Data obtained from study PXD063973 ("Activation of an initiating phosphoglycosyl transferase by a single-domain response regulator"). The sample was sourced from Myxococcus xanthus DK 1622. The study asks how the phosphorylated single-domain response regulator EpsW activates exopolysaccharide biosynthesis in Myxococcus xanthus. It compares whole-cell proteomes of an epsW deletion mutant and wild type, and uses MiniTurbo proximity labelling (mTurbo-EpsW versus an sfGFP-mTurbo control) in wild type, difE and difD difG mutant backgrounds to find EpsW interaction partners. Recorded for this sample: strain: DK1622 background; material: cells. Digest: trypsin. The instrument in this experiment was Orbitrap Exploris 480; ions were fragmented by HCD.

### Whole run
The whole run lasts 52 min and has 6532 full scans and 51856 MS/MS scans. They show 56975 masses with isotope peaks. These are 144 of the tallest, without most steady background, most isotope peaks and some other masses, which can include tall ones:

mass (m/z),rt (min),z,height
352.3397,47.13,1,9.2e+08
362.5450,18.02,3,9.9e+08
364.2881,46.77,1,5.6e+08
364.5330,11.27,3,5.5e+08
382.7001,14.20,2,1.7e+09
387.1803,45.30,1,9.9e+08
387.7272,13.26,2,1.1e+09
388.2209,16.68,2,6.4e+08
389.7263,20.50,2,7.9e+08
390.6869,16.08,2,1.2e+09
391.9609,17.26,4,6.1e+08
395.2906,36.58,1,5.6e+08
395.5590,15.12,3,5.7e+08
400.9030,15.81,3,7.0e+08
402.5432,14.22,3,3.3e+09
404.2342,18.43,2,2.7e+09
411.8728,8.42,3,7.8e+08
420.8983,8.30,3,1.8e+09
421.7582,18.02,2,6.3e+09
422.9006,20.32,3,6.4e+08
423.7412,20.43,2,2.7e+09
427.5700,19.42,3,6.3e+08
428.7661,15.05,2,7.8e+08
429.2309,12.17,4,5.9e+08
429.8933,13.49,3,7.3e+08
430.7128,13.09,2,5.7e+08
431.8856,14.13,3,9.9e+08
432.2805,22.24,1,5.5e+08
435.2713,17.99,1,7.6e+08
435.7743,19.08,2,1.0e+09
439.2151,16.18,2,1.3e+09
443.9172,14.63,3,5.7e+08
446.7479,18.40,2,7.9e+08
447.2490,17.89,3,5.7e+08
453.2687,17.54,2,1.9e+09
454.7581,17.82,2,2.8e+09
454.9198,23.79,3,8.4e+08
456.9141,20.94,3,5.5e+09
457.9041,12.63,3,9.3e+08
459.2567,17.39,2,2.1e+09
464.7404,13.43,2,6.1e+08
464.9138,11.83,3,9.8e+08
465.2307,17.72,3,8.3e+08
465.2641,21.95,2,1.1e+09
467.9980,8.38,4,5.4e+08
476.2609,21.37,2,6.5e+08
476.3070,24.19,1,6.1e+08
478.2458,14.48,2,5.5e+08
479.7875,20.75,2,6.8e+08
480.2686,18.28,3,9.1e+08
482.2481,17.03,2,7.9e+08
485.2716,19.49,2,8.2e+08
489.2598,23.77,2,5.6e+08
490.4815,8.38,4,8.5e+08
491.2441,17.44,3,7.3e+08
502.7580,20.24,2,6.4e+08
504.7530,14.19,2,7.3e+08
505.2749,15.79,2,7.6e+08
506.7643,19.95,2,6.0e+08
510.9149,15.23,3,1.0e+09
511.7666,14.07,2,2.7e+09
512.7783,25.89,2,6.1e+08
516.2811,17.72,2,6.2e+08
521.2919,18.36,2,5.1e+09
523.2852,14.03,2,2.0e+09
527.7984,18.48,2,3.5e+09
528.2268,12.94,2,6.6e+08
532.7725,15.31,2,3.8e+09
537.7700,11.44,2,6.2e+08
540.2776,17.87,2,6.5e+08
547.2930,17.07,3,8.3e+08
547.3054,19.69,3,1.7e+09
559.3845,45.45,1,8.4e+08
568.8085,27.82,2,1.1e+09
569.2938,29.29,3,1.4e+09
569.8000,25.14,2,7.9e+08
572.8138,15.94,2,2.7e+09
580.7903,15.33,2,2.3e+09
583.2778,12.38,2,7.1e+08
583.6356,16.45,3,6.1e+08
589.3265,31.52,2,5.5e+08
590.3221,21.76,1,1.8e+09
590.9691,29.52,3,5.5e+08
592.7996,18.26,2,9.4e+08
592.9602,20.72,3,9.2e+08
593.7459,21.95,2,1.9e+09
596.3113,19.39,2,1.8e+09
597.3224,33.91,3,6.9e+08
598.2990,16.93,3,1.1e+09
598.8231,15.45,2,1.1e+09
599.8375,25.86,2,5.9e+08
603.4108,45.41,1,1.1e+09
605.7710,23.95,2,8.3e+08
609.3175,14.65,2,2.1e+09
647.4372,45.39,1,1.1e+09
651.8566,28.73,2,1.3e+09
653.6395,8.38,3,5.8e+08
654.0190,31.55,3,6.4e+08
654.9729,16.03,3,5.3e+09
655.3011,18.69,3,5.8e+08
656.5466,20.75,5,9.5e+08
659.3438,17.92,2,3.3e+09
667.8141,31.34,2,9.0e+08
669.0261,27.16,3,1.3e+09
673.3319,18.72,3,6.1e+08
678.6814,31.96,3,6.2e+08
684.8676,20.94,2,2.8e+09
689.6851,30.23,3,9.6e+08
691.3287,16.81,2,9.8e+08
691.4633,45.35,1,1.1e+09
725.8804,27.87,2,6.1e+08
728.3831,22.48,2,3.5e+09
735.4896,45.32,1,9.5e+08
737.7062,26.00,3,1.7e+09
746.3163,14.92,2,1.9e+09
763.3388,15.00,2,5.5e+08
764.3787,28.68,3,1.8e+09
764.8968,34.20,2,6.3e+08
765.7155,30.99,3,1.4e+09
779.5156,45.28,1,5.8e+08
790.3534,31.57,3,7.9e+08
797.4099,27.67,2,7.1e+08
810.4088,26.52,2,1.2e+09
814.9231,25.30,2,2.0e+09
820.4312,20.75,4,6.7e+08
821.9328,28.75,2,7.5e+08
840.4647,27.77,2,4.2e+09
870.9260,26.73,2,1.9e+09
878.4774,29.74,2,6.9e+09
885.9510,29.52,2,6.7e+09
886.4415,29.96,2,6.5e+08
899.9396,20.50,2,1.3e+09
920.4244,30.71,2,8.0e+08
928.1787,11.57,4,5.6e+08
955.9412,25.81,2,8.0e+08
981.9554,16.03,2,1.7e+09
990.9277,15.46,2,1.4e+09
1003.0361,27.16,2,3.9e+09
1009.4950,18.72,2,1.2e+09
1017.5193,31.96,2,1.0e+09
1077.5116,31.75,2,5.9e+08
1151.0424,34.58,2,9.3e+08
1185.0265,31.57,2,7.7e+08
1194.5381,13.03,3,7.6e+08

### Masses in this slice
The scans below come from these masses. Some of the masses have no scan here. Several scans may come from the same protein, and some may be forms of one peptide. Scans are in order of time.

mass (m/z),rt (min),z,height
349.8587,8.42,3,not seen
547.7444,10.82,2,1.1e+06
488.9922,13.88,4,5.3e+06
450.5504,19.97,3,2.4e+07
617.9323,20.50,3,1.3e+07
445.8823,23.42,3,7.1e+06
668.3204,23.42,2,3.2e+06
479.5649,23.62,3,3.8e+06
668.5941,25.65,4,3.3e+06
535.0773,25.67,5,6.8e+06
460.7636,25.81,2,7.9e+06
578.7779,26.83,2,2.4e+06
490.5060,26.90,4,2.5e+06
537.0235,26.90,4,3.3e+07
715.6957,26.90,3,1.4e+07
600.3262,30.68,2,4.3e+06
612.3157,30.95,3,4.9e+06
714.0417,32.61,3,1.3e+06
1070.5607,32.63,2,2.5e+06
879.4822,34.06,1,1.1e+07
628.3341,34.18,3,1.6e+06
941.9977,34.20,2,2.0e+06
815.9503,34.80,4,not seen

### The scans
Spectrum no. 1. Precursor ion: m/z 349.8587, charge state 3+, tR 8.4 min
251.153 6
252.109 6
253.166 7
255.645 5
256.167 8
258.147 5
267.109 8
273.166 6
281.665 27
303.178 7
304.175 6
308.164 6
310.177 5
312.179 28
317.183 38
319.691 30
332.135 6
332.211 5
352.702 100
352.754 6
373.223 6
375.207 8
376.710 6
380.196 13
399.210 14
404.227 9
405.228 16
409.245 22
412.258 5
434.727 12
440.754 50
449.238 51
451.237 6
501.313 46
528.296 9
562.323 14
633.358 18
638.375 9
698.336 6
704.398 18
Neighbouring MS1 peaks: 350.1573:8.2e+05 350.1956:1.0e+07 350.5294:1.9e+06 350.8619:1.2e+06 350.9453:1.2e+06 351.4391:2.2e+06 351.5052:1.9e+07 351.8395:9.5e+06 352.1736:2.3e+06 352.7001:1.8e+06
Suggested sequence: ETIAAIHHR (prob. 90%)
Assigned peaks:
251.153 6 int IH
252.109 6 ?
253.166 7 ?
255.645 5 ?
256.167 8 int IAA
258.147 5 ?
267.109 8 ?
273.166 6 y7+++
281.665 27 y4++
303.178 7 ?
304.175 6 ?
308.164 6 ?
310.177 5 ?
312.179 28 y2+
317.183 38 y5++
319.691 30 ?
332.135 6 ?
332.211 5 ?
352.702 100 y6++
352.754 6 ?
373.223 6 ?
375.207 8 ?
376.710 6 ?
380.196 13 ?
399.210 14 ?
404.227 9 ?
405.228 16 ?
409.245 22 y7++
412.258 5 ?
434.727 12 ?
440.754 50 ?
449.238 51 y3+
451.237 6 ?
501.313 46 ?
528.296 9 ?
562.323 14 y4+
633.358 18 y5+
638.375 9 ?
698.336 6 ?
704.398 18 y6+

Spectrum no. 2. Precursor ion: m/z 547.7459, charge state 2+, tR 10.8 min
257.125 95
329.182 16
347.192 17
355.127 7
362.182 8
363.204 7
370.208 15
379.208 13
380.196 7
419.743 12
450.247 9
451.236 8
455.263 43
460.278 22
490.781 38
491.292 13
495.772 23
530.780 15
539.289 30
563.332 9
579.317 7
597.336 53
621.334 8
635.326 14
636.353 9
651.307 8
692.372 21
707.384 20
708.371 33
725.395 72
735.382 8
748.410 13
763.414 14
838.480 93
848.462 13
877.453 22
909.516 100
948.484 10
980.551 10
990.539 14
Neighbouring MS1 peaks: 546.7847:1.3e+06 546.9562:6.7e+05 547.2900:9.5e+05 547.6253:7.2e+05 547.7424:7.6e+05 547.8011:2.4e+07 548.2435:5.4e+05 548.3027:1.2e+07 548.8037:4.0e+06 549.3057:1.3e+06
Suggested sequence: EGADADYTPR (prob. 50%)
Assigned peaks:
257.125 95 ?
329.182 16 ?
347.192 17 ?
355.127 7 b4-H2O+
362.182 8 ?
363.204 7 ?
370.208 15 ?
379.208 13 ?
380.196 7 ?
419.743 12 ?
450.247 9 ?
451.236 8 ?
455.263 43 ?
460.278 22 ?
490.781 38 ?
491.292 13 ?
495.772 23 ?
530.780 15 ?
539.289 30 ?
563.332 9 ?
579.317 7 ?
597.336 53 ?
621.334 8 ?
635.326 14 ?
636.353 9 ?
651.307 8 y5+
692.372 21 ?
707.384 20 ?
708.371 33 ?
725.395 72 ?
735.382 8 ?
748.410 13 ?
763.414 14 ?
838.480 93 ?
848.462 13 ?
877.453 22 ?
909.516 100 ?
948.484 10 ?
980.551 10 ?
990.539 14 ?

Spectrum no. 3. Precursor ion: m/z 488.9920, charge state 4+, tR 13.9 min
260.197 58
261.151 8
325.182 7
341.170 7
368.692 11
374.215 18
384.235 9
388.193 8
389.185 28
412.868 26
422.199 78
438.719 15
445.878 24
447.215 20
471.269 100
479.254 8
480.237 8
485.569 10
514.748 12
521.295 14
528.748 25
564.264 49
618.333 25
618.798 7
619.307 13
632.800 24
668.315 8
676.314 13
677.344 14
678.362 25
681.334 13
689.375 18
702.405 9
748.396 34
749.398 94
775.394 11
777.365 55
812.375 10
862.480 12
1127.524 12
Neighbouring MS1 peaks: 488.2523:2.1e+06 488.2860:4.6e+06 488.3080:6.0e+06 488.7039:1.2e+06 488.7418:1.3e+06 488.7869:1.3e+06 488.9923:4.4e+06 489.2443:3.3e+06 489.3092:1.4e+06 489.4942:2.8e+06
Suggested sequence: RNIHQEDYAHAFPGAAR (prob. 99%)
Assigned peaks:
260.197 58 ?
261.151 8 b4++
325.182 7 b5++
341.170 7 ?
368.692 11 ?
374.215 18 y4+
384.235 9 b3+
388.193 8 ?
389.185 28 ?
412.868 26 ?
422.199 78 b10+++
438.719 15 ?
445.878 24 b11+++
447.215 20 b7++
471.269 100 y5+
479.254 8 ?
480.237 8 ?
485.569 10 ?
514.748 12 ?
521.295 14 b4+
528.748 25 b8++
564.264 49 b9++
618.333 25 y6+
618.798 7 ?
619.307 13 ?
632.800 24 b10++
668.315 8 b11++
676.314 13 ?
677.344 14 ?
678.362 25 ?
681.334 13 ?
689.375 18 y7+
702.405 9 ?
748.396 34 ?
749.398 94 ?
775.394 11 ?
777.365 55 ?
812.375 10 ?
862.480 12 ?
1127.524 12 b9+

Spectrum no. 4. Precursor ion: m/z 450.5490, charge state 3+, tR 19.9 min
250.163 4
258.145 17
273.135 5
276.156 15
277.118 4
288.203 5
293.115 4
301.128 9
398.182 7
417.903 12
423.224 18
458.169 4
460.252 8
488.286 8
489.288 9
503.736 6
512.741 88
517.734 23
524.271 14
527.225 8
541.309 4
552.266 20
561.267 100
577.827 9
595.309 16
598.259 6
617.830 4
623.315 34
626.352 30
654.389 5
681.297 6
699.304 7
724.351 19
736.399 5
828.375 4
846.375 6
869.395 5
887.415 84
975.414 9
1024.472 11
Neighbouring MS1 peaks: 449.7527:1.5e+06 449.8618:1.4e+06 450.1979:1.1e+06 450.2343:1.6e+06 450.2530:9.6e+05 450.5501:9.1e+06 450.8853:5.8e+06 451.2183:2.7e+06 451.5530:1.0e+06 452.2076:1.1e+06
Suggested sequence: DLPHYEATFEK (prob. 99%)
Assigned peaks:
250.163 4 ?
258.145 17 y2-H2O+
273.135 5 int HY-CO
276.156 15 y2+
277.118 4 int FE
288.203 5 ?
293.115 4 int YE
301.128 9 int HY
398.182 7 int PHY
417.903 12 ?
423.224 18 y3+
458.169 4 ?
460.252 8 ?
488.286 8 ?
489.288 9 ?
503.736 6 y8-H2O++
512.741 88 y8++
517.734 23 ?
524.271 14 y4+
527.225 8 int PHYE
541.309 4 ?
552.266 20 y9-H2O++
561.267 100 y9++
577.827 9 ?
595.309 16 y5+
598.259 6 int PHYEA
617.830 4 ?
623.315 34 ?
626.352 30 ?
654.389 5 ?
681.297 6 ?
699.304 7 ?
724.351 19 y6+
736.399 5 ?
828.375 4 ?
846.375 6 ?
869.395 5 ?
887.415 84 y7+
975.414 9 ?
1024.472 11 y8+

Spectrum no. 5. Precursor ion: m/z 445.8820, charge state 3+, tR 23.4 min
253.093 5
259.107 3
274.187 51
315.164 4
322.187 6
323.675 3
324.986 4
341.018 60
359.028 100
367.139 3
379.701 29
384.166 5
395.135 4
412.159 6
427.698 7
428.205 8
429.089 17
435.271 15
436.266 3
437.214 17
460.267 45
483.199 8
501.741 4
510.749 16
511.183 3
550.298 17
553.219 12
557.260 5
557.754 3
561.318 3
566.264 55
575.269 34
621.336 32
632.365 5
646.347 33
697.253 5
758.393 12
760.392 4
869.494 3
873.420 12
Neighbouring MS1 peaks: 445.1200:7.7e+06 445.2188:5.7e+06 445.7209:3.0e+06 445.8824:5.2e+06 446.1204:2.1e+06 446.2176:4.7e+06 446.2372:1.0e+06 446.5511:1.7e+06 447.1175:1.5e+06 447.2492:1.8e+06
Suggested sequence: SVEFDHADIFR (prob. 99%)
Assigned peaks:
253.093 5 ?
259.107 3 ?
274.187 51 ?
315.164 4 ?
322.187 6 y2+
323.675 3 ?
324.986 4 ?
341.018 60 ?
359.028 100 ?
367.139 3 ?
379.701 29 y6++
384.166 5 ?
395.135 4 ?
412.159 6 ?
427.698 7 ?
428.205 8 y7-H2O++
429.089 17 ?
435.271 15 y3+
436.266 3 ?
437.214 17 y7++
460.267 45 ?
483.199 8 ?
501.741 4 y8-H2O++
510.749 16 y8++
511.183 3 ?
550.298 17 y4+
553.219 12 ?
557.260 5 ?
557.754 3 ?
561.318 3 ?
566.264 55 y9-H2O++
575.269 34 y9++
621.336 32 y5+
632.365 5 ?
646.347 33 ?
697.253 5 ?
758.393 12 y6+
760.392 4 ?
869.494 3 ?
873.420 12 y7+

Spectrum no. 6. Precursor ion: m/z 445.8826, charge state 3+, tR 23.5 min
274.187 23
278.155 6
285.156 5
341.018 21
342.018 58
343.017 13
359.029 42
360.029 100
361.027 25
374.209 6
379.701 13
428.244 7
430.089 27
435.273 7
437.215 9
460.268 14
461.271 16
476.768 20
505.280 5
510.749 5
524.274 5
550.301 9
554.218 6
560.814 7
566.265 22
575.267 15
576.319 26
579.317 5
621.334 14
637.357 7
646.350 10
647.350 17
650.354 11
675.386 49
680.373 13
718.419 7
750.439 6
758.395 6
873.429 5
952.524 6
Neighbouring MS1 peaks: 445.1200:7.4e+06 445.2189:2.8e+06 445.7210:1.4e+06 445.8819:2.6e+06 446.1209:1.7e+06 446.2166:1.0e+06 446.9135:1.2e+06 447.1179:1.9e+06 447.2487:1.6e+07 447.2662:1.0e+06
Same precursor as scan 5 and at about the same time. The peaks in common include scan 5's y4+, y5+, y6+, y6++, y7+, y7++, y8++ and y9++.
Suggested sequence: SVEFDHADIFR (prob. 99%)
Assigned peaks:
274.187 23 ?
278.155 6 ?
285.156 5 ?
341.018 21 ?
342.018 58 ?
343.017 13 ?
359.029 42 ?
360.029 100 ?
361.027 25 ?
374.209 6 ?
379.701 13 y6++
428.244 7 ?
430.089 27 ?
435.273 7 y3+
437.215 9 y7++
460.268 14 ?
461.271 16 ?
476.768 20 ?
505.280 5 ?
510.749 5 y8++
524.274 5 ?
550.301 9 y4+
554.218 6 ?
560.814 7 ?
566.265 22 y9-H2O++
575.267 15 y9++
576.319 26 ?
579.317 5 ?
621.334 14 y5+
637.357 7 ?
646.350 10 ?
647.350 17 ?
650.354 11 ?
675.386 49 ?
680.373 13 ?
718.419 7 ?
750.439 6 ?
758.395 6 y6+
873.429 5 y7+
952.524 6 ?

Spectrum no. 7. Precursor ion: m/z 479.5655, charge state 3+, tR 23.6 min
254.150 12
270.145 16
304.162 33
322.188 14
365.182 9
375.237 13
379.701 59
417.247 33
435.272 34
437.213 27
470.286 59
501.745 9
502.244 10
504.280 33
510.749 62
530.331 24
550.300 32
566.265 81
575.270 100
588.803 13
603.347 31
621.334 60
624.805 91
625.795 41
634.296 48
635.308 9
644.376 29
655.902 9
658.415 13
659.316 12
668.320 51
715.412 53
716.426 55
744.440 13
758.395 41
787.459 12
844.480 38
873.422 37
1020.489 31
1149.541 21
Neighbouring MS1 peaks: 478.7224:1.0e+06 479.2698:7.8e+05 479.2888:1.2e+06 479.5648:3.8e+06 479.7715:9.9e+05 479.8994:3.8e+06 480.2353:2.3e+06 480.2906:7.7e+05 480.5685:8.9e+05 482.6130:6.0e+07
Relative to scan 6, this peptide measures about 101.05 Da heavier. Shared peaks include that scan's y4+, y5+, y6+, y6++, y7+, y7++, y8++ and y9++.
Suggested sequence: TSVEFDHADIFR (prob. 99%)
Assigned peaks:
254.150 12 ?
270.145 16 b3-H2O+
304.162 33 ?
322.188 14 y2+
365.182 9 ?
375.237 13 ?
379.701 59 y6++
417.247 33 ?
435.272 34 y3+
437.213 27 y7++
470.286 59 ?
501.745 9 y8-H2O++
502.244 10 y8-H2O++ isotope
504.280 33 ?
510.749 62 y8++
530.331 24 ?
550.300 32 y4+
566.265 81 y9-H2O++
575.270 100 y9++
588.803 13 ?
603.347 31 ?
621.334 60 y5+
624.805 91 y10++
625.795 41 ?
634.296 48 ?
635.308 9 ?
644.376 29 ?
655.902 9 ?
658.415 13 ?
659.316 12 y11-H2O++
668.320 51 y11++
715.412 53 ?
716.426 55 ?
744.440 13 ?
758.395 41 y6+
787.459 12 ?
844.480 38 ?
873.422 37 y7+
1020.489 31 y8+
1149.541 21 y9+

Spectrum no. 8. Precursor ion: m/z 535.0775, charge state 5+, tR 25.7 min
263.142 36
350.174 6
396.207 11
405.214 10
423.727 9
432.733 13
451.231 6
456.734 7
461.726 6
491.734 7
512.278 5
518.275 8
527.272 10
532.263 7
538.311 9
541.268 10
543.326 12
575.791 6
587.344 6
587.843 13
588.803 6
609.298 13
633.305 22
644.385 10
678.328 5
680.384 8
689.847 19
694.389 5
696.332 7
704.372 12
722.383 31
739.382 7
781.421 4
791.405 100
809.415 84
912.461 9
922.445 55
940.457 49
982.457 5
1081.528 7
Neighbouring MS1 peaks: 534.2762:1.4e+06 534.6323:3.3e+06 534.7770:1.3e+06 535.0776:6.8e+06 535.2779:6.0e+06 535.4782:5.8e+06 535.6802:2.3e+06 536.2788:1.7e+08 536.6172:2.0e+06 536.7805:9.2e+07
Suggested sequence: QEIRGEPDGVLVIDDFAHHPTAVR (prob. 90%)
Assigned peaks:
263.142 36 ?
350.174 6 ?
396.207 11 ?
405.214 10 ?
423.727 9 ?
432.733 13 ?
451.231 6 ?
456.734 7 ?
461.726 6 ?
491.734 7 b9++
512.278 5 ?
518.275 8 y9++
527.272 10 ?
532.263 7 b10-H2O++
538.311 9 ?
541.268 10 b10++
543.326 12 y5+
575.791 6 y10++
587.344 6 ?
587.843 13 ?
588.803 6 b11-H2O++
609.298 13 ?
633.305 22 y11++
644.385 10 ?
678.328 5 ?
680.384 8 y6+
689.847 19 y12++
694.389 5 ?
696.332 7 b6-NH3+
704.372 12 ?
722.383 31 ?
739.382 7 y13++
781.421 4 ?
791.405 100 ?
809.415 84 ?
912.461 9 ?
922.445 55 ?
940.457 49 ?
982.457 5 b9+
1081.528 7 b10+

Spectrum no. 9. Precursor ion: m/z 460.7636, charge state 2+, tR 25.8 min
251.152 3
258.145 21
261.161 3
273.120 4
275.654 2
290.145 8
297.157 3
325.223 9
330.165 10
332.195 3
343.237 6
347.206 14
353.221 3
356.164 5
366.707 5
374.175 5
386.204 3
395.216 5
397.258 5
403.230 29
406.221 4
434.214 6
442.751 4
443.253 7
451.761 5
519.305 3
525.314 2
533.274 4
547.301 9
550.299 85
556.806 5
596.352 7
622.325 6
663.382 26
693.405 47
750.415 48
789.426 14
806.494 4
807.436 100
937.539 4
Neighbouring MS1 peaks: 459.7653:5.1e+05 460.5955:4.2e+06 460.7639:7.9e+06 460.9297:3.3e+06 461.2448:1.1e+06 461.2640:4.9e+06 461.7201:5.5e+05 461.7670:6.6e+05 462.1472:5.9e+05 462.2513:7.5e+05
Suggested sequence: LGSLFLDR (prob. 99%)
Assigned peaks:
251.152 3 ?
258.145 21 b3+
261.161 3 int LF
273.120 4 y2-NH3+
275.654 2 y4++
290.145 8 y2+
297.157 3 ?
325.223 9 ?
330.165 10 ?
332.195 3 y5++
343.237 6 ?
347.206 14 ?
353.221 3 b4-H2O+
356.164 5 ?
366.707 5 y6-H2O++
374.175 5 ?
386.204 3 y3-NH3+
395.216 5 y7-H2O++
397.258 5 ?
403.230 29 y3+
406.221 4 ?
434.214 6 ?
442.751 4 ?
443.253 7 ?
451.761 5 prec-H2O++
519.305 3 ?
525.314 2 ?
533.274 4 y4-NH3+
547.301 9 ?
550.299 85 y4+
556.806 5 ?
596.352 7 ?
622.325 6 ?
663.382 26 y5+
693.405 47 ?
750.415 48 y6+
789.426 14 y7-H2O+
806.494 4 ?
807.436 100 y7+
937.539 4 ?

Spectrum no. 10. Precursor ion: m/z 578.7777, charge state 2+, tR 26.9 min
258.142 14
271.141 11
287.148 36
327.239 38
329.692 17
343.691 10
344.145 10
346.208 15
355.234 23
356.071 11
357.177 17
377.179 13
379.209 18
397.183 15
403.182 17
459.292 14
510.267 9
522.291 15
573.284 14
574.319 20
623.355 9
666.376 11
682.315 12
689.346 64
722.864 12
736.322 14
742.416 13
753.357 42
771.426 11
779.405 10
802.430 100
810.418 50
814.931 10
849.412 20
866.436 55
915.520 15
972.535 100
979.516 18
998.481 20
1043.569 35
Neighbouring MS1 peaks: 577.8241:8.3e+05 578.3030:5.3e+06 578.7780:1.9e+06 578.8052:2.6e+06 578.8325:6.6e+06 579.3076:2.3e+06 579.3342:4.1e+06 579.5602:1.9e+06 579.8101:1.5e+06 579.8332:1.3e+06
Suggested sequence: GTGMGSFAGMLK (prob. 70%)
Assigned peaks:
258.142 14 ?
271.141 11 ?
287.148 36 ?
327.239 38 ?
329.692 17 ?
343.691 10 ?
344.145 10 ?
346.208 15 ?
355.234 23 ?
356.071 11 ?
357.177 17 ?
377.179 13 ?
379.209 18 ?
397.183 15 ?
403.182 17 ?
459.292 14 ?
510.267 9 ?
522.291 15 ?
573.284 14 ?
574.319 20 ?
623.355 9 ?
666.376 11 y6+
682.315 12 ?
689.346 64 ?
722.864 12 ?
736.322 14 ?
742.416 13 ?
753.357 42 ?
771.426 11 ?
779.405 10 ?
802.430 100 ?
810.418 50 y8+
814.931 10 ?
849.412 20 ?
866.436 55 ?
915.520 15 ?
972.535 100 ?
979.516 18 ?
998.481 20 y10+
1043.569 35 ?

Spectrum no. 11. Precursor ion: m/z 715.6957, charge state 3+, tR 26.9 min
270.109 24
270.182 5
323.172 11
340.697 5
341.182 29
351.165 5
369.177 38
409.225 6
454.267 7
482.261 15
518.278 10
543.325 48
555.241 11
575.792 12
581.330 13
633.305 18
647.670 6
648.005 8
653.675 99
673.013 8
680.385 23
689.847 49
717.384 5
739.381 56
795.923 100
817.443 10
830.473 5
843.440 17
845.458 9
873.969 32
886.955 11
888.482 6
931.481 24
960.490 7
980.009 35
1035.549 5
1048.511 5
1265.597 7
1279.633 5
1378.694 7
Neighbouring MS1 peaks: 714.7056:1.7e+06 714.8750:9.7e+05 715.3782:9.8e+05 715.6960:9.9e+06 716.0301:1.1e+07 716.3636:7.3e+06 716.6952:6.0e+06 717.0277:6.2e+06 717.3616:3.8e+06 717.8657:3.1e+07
Against scan 8, the neutral mass is about 526.29 Da lighter. Recurring here: that scan's y5+, y6+, y9++, y10++, y11++, y12++ and y13++. Shifted by that mass: scan 8's b10+ to 555.24 (b6+ here).
Suggested sequence: GEPDGVLVIDDFAHHPTAVR (prob. 99%)
Assigned peaks:
270.109 24 int PDG
270.182 5 int GVL
323.172 11 ?
340.697 5 y6++
341.182 29 ?
351.165 5 ?
369.177 38 int PDGV
409.225 6 y7++
454.267 7 ?
482.261 15 int PDGVL
518.278 10 y9++
543.325 48 y5+
555.241 11 b6+
575.792 12 y10++
581.330 13 int PDGVLV
633.305 18 y11++
647.670 6 ?
648.005 8 ?
653.675 99 y18+++
673.013 8 ?
680.385 23 y6+
689.847 49 y12++
717.384 5 ?
739.381 56 y13++
795.923 100 y14++
817.443 10 y7+
830.473 5 ?
843.440 17 ?
845.458 9 y15++
873.969 32 y16++
886.955 11 ?
888.482 6 y8+
931.481 24 y17++
960.490 7 ?
980.009 35 y18++
1035.549 5 y9+
1048.511 5 ?
1265.597 7 y11+
1279.633 5 ?
1378.694 7 y12+

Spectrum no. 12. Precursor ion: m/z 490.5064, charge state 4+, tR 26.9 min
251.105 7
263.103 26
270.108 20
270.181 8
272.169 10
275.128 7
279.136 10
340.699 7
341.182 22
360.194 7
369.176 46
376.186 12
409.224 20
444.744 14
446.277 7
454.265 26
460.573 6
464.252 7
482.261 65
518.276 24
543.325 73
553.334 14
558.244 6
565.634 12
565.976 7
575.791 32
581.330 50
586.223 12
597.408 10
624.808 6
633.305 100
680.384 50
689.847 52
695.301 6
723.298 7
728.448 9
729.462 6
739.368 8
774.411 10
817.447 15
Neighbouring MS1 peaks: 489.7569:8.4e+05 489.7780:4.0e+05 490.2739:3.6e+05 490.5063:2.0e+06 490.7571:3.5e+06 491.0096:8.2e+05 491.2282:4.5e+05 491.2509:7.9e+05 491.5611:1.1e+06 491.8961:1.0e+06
Compared with scan 11, the neutral mass is about 186.07 Da lighter. The two peak together, so the shorter may have broken off the longer in the ion source. The peaks in common include that scan's y6+, y6++, y7+, y7++, y9++, y10++, y11++ and y12++. Moved by the same mass: scan 11's b6+ to 369.18 (b4+ here).
Suggested sequence: PDGVLVIDDFAHHPTAVR (prob. 99%)
Assigned peaks:
251.105 7 ?
263.103 26 int DF
270.108 20 b3+
270.181 8 int GVL
272.169 10 y5++
275.128 7 ?
279.136 10 ?
340.699 7 y6++
341.182 22 a4+
360.194 7 ?
369.176 46 b4+
376.186 12 ?
409.224 20 y7++
444.744 14 y8++
446.277 7 y4+
454.265 26 a5+
460.573 6 ?
464.252 7 b5-H2O+
482.261 65 b5+
518.276 24 y9++
543.325 73 y5+
553.334 14 a6+
558.244 6 ?
565.634 12 ?
565.976 7 ?
575.791 32 y10++
581.330 50 b6+
586.223 12 ?
597.408 10 ?
624.808 6 ?
633.305 100 y11++
680.384 50 y6+
689.847 52 y12++
695.301 6 ?
723.298 7 ?
728.448 9 ?
729.462 6 ?
739.368 8 ?
774.411 10 ?
817.447 15 y7+

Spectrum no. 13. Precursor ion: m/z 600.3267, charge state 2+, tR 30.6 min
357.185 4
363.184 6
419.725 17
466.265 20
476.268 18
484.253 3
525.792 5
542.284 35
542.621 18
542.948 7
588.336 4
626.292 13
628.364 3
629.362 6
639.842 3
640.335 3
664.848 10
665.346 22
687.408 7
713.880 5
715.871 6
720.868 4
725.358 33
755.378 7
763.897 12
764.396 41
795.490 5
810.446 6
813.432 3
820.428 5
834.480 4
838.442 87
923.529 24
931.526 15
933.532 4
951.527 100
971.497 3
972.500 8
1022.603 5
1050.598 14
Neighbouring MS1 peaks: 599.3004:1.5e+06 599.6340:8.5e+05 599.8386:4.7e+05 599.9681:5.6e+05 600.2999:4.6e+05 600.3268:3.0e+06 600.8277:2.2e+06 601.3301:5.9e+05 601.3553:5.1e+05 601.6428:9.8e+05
Suggested sequence: EARPGDVLLVM (prob. 99%)
Assigned peaks:
357.185 4 b3+
363.184 6 b7++
419.725 17 b8++
466.265 20 ?
476.268 18 b9++
484.253 3 ?
525.792 5 ?
542.284 35 ?
542.621 18 ?
542.948 7 ?
588.336 4 ?
626.292 13 b6+
628.364 3 ?
629.362 6 ?
639.842 3 ?
640.335 3 ?
664.848 10 ?
665.346 22 ?
687.408 7 ?
713.880 5 ?
715.871 6 ?
720.868 4 ?
725.358 33 b7+
755.378 7 ?
763.897 12 ?
764.396 41 ?
795.490 5 ?
810.446 6 a8+
813.432 3 ?
820.428 5 b8-H2O+
834.480 4 ?
838.442 87 b8+
923.529 24 a9+
931.526 15 ?
933.532 4 ?
951.527 100 b9+
971.497 3 ?
972.500 8 ?
1022.603 5 a10+
1050.598 14 b10+

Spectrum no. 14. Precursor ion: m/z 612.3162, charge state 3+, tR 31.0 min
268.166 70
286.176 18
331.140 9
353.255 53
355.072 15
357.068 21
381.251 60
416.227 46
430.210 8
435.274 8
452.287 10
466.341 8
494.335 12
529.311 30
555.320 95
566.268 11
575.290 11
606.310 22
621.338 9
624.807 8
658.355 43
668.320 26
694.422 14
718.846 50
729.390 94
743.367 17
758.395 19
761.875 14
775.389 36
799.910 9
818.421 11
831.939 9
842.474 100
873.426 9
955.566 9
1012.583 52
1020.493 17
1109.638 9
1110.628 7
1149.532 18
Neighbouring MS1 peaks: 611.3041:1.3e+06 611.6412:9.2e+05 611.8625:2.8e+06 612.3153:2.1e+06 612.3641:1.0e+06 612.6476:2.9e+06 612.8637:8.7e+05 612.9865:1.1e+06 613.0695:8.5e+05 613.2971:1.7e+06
Relative to scan 7, this peptide measures about 398.25 Da heavier. Shared peaks include that scan's y3+, y5+, y6+, y7+, y8+, y9+, y10++ and y11++.
Suggested sequence: TAILTSVEFDHADIFR (prob. 99%)
Assigned peaks:
268.166 70 b3-H2O+
286.176 18 b3+
331.140 9 ?
353.255 53 ?
355.072 15 ?
357.068 21 ?
381.251 60 b4-H2O+
416.227 46 ?
430.210 8 ?
435.274 8 y3+
452.287 10 ?
466.341 8 ?
494.335 12 ?
529.311 30 ?
555.320 95 ?
566.268 11 y9-H2O++
575.290 11 ?
606.310 22 prec-H2O+++
621.338 9 y5+
624.807 8 y10++
658.355 43 ?
668.320 26 y11++
694.422 14 ?
718.846 50 y12++
729.390 94 ?
743.367 17 ?
758.395 19 y6+
761.875 14 ?
775.389 36 y13++
799.910 9 ?
818.421 11 ?
831.939 9 y14++
842.474 100 ?
873.426 9 y7+
955.566 9 ?
1012.583 52 ?
1020.493 17 y8+
1109.638 9 ?
1110.628 7 ?
1149.532 18 y9+
Another precursor seems to contribute: LPGILAEIPGSR (2+), giving 416.23 [y4+], 494.34 [b5+], 529.31 [y5+], 658.36 [y6+], 729.39 [y7+], 842.47 [y8+], 955.57 [y9+], 1012.58 [y10+], 1109.64 [y11+]

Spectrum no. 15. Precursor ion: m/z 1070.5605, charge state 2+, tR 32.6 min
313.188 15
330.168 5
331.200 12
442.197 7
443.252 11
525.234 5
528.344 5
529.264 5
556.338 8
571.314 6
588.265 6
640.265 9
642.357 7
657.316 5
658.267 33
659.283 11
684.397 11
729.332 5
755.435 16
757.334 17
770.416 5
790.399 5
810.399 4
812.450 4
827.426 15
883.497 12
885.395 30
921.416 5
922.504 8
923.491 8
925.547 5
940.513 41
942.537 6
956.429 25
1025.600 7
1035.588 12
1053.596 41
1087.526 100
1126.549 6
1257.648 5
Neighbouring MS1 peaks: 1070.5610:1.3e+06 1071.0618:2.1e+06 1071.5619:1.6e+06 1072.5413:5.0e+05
Suggested sequence: LITDLQAQGIPAEGSTDVQAL (prob. 90%)
Assigned peaks:
313.188 15 y3-H2O+
330.168 5 int ITD
331.200 12 y3+
442.197 7 int PAEGS
443.252 11 b4+
525.234 5 ?
528.344 5 a5+
529.264 5 ?
556.338 8 b5+
571.314 6 ?
588.265 6 ?
640.265 9 ?
642.357 7 ?
657.316 5 ?
658.267 33 ?
659.283 11 ?
684.397 11 b6+
729.332 5 ?
755.435 16 b7+
757.334 17 ?
770.416 5 ?
790.399 5 y8+
810.399 4 ?
812.450 4 ?
827.426 15 ?
883.497 12 b8+
885.395 30 ?
921.416 5 ?
922.504 8 b9-H2O+
923.491 8 b9-NH3+
925.547 5 ?
940.513 41 b9+
942.537 6 ?
956.429 25 ?
1025.600 7 a10+
1035.588 12 b10-H2O+
1053.596 41 b10+
1087.526 100 y11+
1126.549 6 ?
1257.648 5 y13+

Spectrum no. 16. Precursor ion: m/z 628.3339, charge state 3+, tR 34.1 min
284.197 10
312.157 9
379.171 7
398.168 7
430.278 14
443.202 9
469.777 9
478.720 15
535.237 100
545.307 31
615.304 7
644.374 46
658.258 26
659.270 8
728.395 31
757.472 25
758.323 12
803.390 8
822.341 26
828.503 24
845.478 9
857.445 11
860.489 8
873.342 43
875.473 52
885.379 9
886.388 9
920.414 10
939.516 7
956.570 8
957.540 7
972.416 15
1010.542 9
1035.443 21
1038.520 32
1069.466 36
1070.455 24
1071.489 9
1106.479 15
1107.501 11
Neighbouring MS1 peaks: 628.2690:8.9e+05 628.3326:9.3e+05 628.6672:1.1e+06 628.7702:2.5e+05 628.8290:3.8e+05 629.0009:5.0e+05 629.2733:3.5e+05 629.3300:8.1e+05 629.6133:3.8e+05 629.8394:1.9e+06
Suggested sequence: GIPAEGSTDVQALVDLAAR (prob. 90%)
Assigned peaks:
284.197 10 ?
312.157 9 ?
379.171 7 ?
398.168 7 ?
430.278 14 y4+
443.202 9 ?
469.777 9 y9-H2O++
478.720 15 ?
535.237 100 ?
545.307 31 y5+
615.304 7 ?
644.374 46 y6+
658.258 26 ?
659.270 8 ?
728.395 31 ?
757.472 25 y7+
758.323 12 ?
803.390 8 ?
822.341 26 ?
828.503 24 y8+
845.478 9 ?
857.445 11 ?
860.489 8 ?
873.342 43 ?
875.473 52 ?
885.379 9 ?
886.388 9 ?
920.414 10 ?
939.516 7 y9-NH3+
956.570 8 y9+
957.540 7 ?
972.416 15 ?
1010.542 9 ?
1035.443 21 ?
1038.520 32 ?
1069.466 36 ?
1070.455 24 ?
1071.489 9 ?
1106.479 15 ?
1107.501 11 ?

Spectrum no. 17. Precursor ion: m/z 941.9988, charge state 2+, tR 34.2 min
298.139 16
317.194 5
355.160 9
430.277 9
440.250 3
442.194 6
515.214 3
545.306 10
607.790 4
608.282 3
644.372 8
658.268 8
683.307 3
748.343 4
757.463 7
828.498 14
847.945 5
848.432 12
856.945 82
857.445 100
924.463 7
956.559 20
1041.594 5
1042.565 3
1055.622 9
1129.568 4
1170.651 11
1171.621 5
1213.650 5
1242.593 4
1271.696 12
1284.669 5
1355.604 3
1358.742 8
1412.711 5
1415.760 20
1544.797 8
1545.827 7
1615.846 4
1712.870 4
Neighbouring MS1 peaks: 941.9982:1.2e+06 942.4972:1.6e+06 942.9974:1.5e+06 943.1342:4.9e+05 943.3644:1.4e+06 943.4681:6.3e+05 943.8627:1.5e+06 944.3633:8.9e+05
Same neutral mass as scan 16, in a different charge state and at about the same time. The peaks in common include scan 16's y4+, y5+, y6+, y7+, y8+ and y9+.
Suggested sequence: GIPAEGSTDVQALVDLAAR (prob. 99%)
Assigned peaks:
298.139 16 int PAE
317.194 5 y3+
355.160 9 int PAEG
430.277 9 y4+
440.250 3 ?
442.194 6 int PAEGS
515.214 3 ?
545.306 10 y5+
607.790 4 ?
608.282 3 ?
644.372 8 y6+
658.268 8 ?
683.307 3 ?
748.343 4 ?
757.463 7 y7+
828.498 14 y8+
847.945 5 y17-H2O++
848.432 12 y17-NH3++
856.945 82 y17++
857.445 100 y17++ isotope
924.463 7 ?
956.559 20 y9+
1041.594 5 ?
1042.565 3 ?
1055.622 9 y10+
1129.568 4 ?
1170.651 11 y11+
1171.621 5 ?
1213.650 5 ?
1242.593 4 ?
1271.696 12 y12+
1284.669 5 ?
1355.604 3 ?
1358.742 8 y13+
1412.711 5 ?
1415.760 20 y14+
1544.797 8 y15+
1545.827 7 ?
1615.846 4 y16+
1712.870 4 y17+

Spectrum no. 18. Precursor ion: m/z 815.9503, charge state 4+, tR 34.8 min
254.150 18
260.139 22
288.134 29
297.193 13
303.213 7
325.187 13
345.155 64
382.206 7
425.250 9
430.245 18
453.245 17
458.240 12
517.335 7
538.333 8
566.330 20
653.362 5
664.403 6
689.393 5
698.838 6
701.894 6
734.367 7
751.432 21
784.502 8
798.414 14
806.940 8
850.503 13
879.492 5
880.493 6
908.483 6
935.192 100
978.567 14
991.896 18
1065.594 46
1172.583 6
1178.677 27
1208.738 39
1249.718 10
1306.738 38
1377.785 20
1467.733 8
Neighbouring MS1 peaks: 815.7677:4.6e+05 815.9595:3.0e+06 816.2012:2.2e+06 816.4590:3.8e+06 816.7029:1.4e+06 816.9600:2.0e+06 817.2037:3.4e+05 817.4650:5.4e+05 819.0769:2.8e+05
Suggested sequence: TWGIPAATPYRPENLDAAKPDLVIIGNVIR (prob. 60%)
Assigned peaks:
254.150 18 ?
260.139 22 a2+
288.134 29 b2+
297.193 13 int AKP
303.213 7 ?
325.187 13 ?
345.155 64 b3+
382.206 7 ?
425.250 9 ?
430.245 18 a4+
453.245 17 ?
458.240 12 b4+
517.335 7 ?
538.333 8 ?
566.330 20 ?
653.362 5 ?
664.403 6 ?
689.393 5 ?
698.838 6 ?
701.894 6 ?
734.367 7 ?
751.432 21 ?
784.502 8 y7+
798.414 14 b8+
806.940 8 ?
850.503 13 ?
879.492 5 ?
880.493 6 ?
908.483 6 ?
935.192 100 y26+++
978.567 14 ?
991.896 18 y28+++
1065.594 46 ?
1172.583 6 ?
1178.677 27 ?
1208.738 39 y11+
1249.718 10 ?
1306.738 38 ?
1377.785 20 ?
1467.733 8 ?

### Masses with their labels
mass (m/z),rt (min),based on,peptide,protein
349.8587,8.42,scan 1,ETIAAIHHR,mpl
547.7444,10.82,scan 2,EGADADYTPR (only a guess),"mpl, if the peptide is right"
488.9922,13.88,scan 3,RNIHQEDYAHAFPGAAR,mpl
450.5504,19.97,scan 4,DLPHYEATFEK,mpl
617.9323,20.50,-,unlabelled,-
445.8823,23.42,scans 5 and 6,SVEFDHADIFR,mpl
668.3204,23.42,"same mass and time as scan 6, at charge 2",SVEFDHADIFR,mpl
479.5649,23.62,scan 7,TSVEFDHADIFR,mpl
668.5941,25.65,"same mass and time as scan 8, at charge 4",QEIRGEPDGVLVIDDFAHHPTAVR,mpl
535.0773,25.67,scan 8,QEIRGEPDGVLVIDDFAHHPTAVR,mpl
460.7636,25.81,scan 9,LGSLFLDR,mpl
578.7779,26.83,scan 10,GTGMGSFAGMLK (uncertain),"mpl, if the peptide is right"
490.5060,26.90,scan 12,PDGVLVIDDFAHHPTAVR,mpl
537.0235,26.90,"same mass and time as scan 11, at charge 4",GEPDGVLVIDDFAHHPTAVR,mpl
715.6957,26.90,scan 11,GEPDGVLVIDDFAHHPTAVR,mpl
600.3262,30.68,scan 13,EARPGDVLLVM,mpl
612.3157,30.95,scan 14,TAILTSVEFDHADIFR,mpl
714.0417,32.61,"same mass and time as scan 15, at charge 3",LITDLQAQGIPAEGSTDVQAL,mpl
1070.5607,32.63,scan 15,LITDLQAQGIPAEGSTDVQAL,mpl
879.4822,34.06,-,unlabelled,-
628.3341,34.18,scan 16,GIPAEGSTDVQALVDLAAR,mpl
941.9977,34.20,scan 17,GIPAEGSTDVQALVDLAAR,mpl
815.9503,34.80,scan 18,TWGIPAATPYRPENLDAAKPDLVIIGNVIR (uncertain),"mpl, if the peptide is right"

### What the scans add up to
- Scans 1, 3, 4, 5, 6, 7, 8, 9, 11, 12, 13, 14, 15, 16 and 17: 13 peptides of UDP-N-acetylmuramate:L-alanyl-gamma-D-glutamyl-meso-diaminopimelate ligase (mpl, Q1DB17). These scans cover residues 97-104, 182-208, 323-355, 374-390 and 413-450 of its 474 residues. Scans 2, 10 and 18 may belong here too.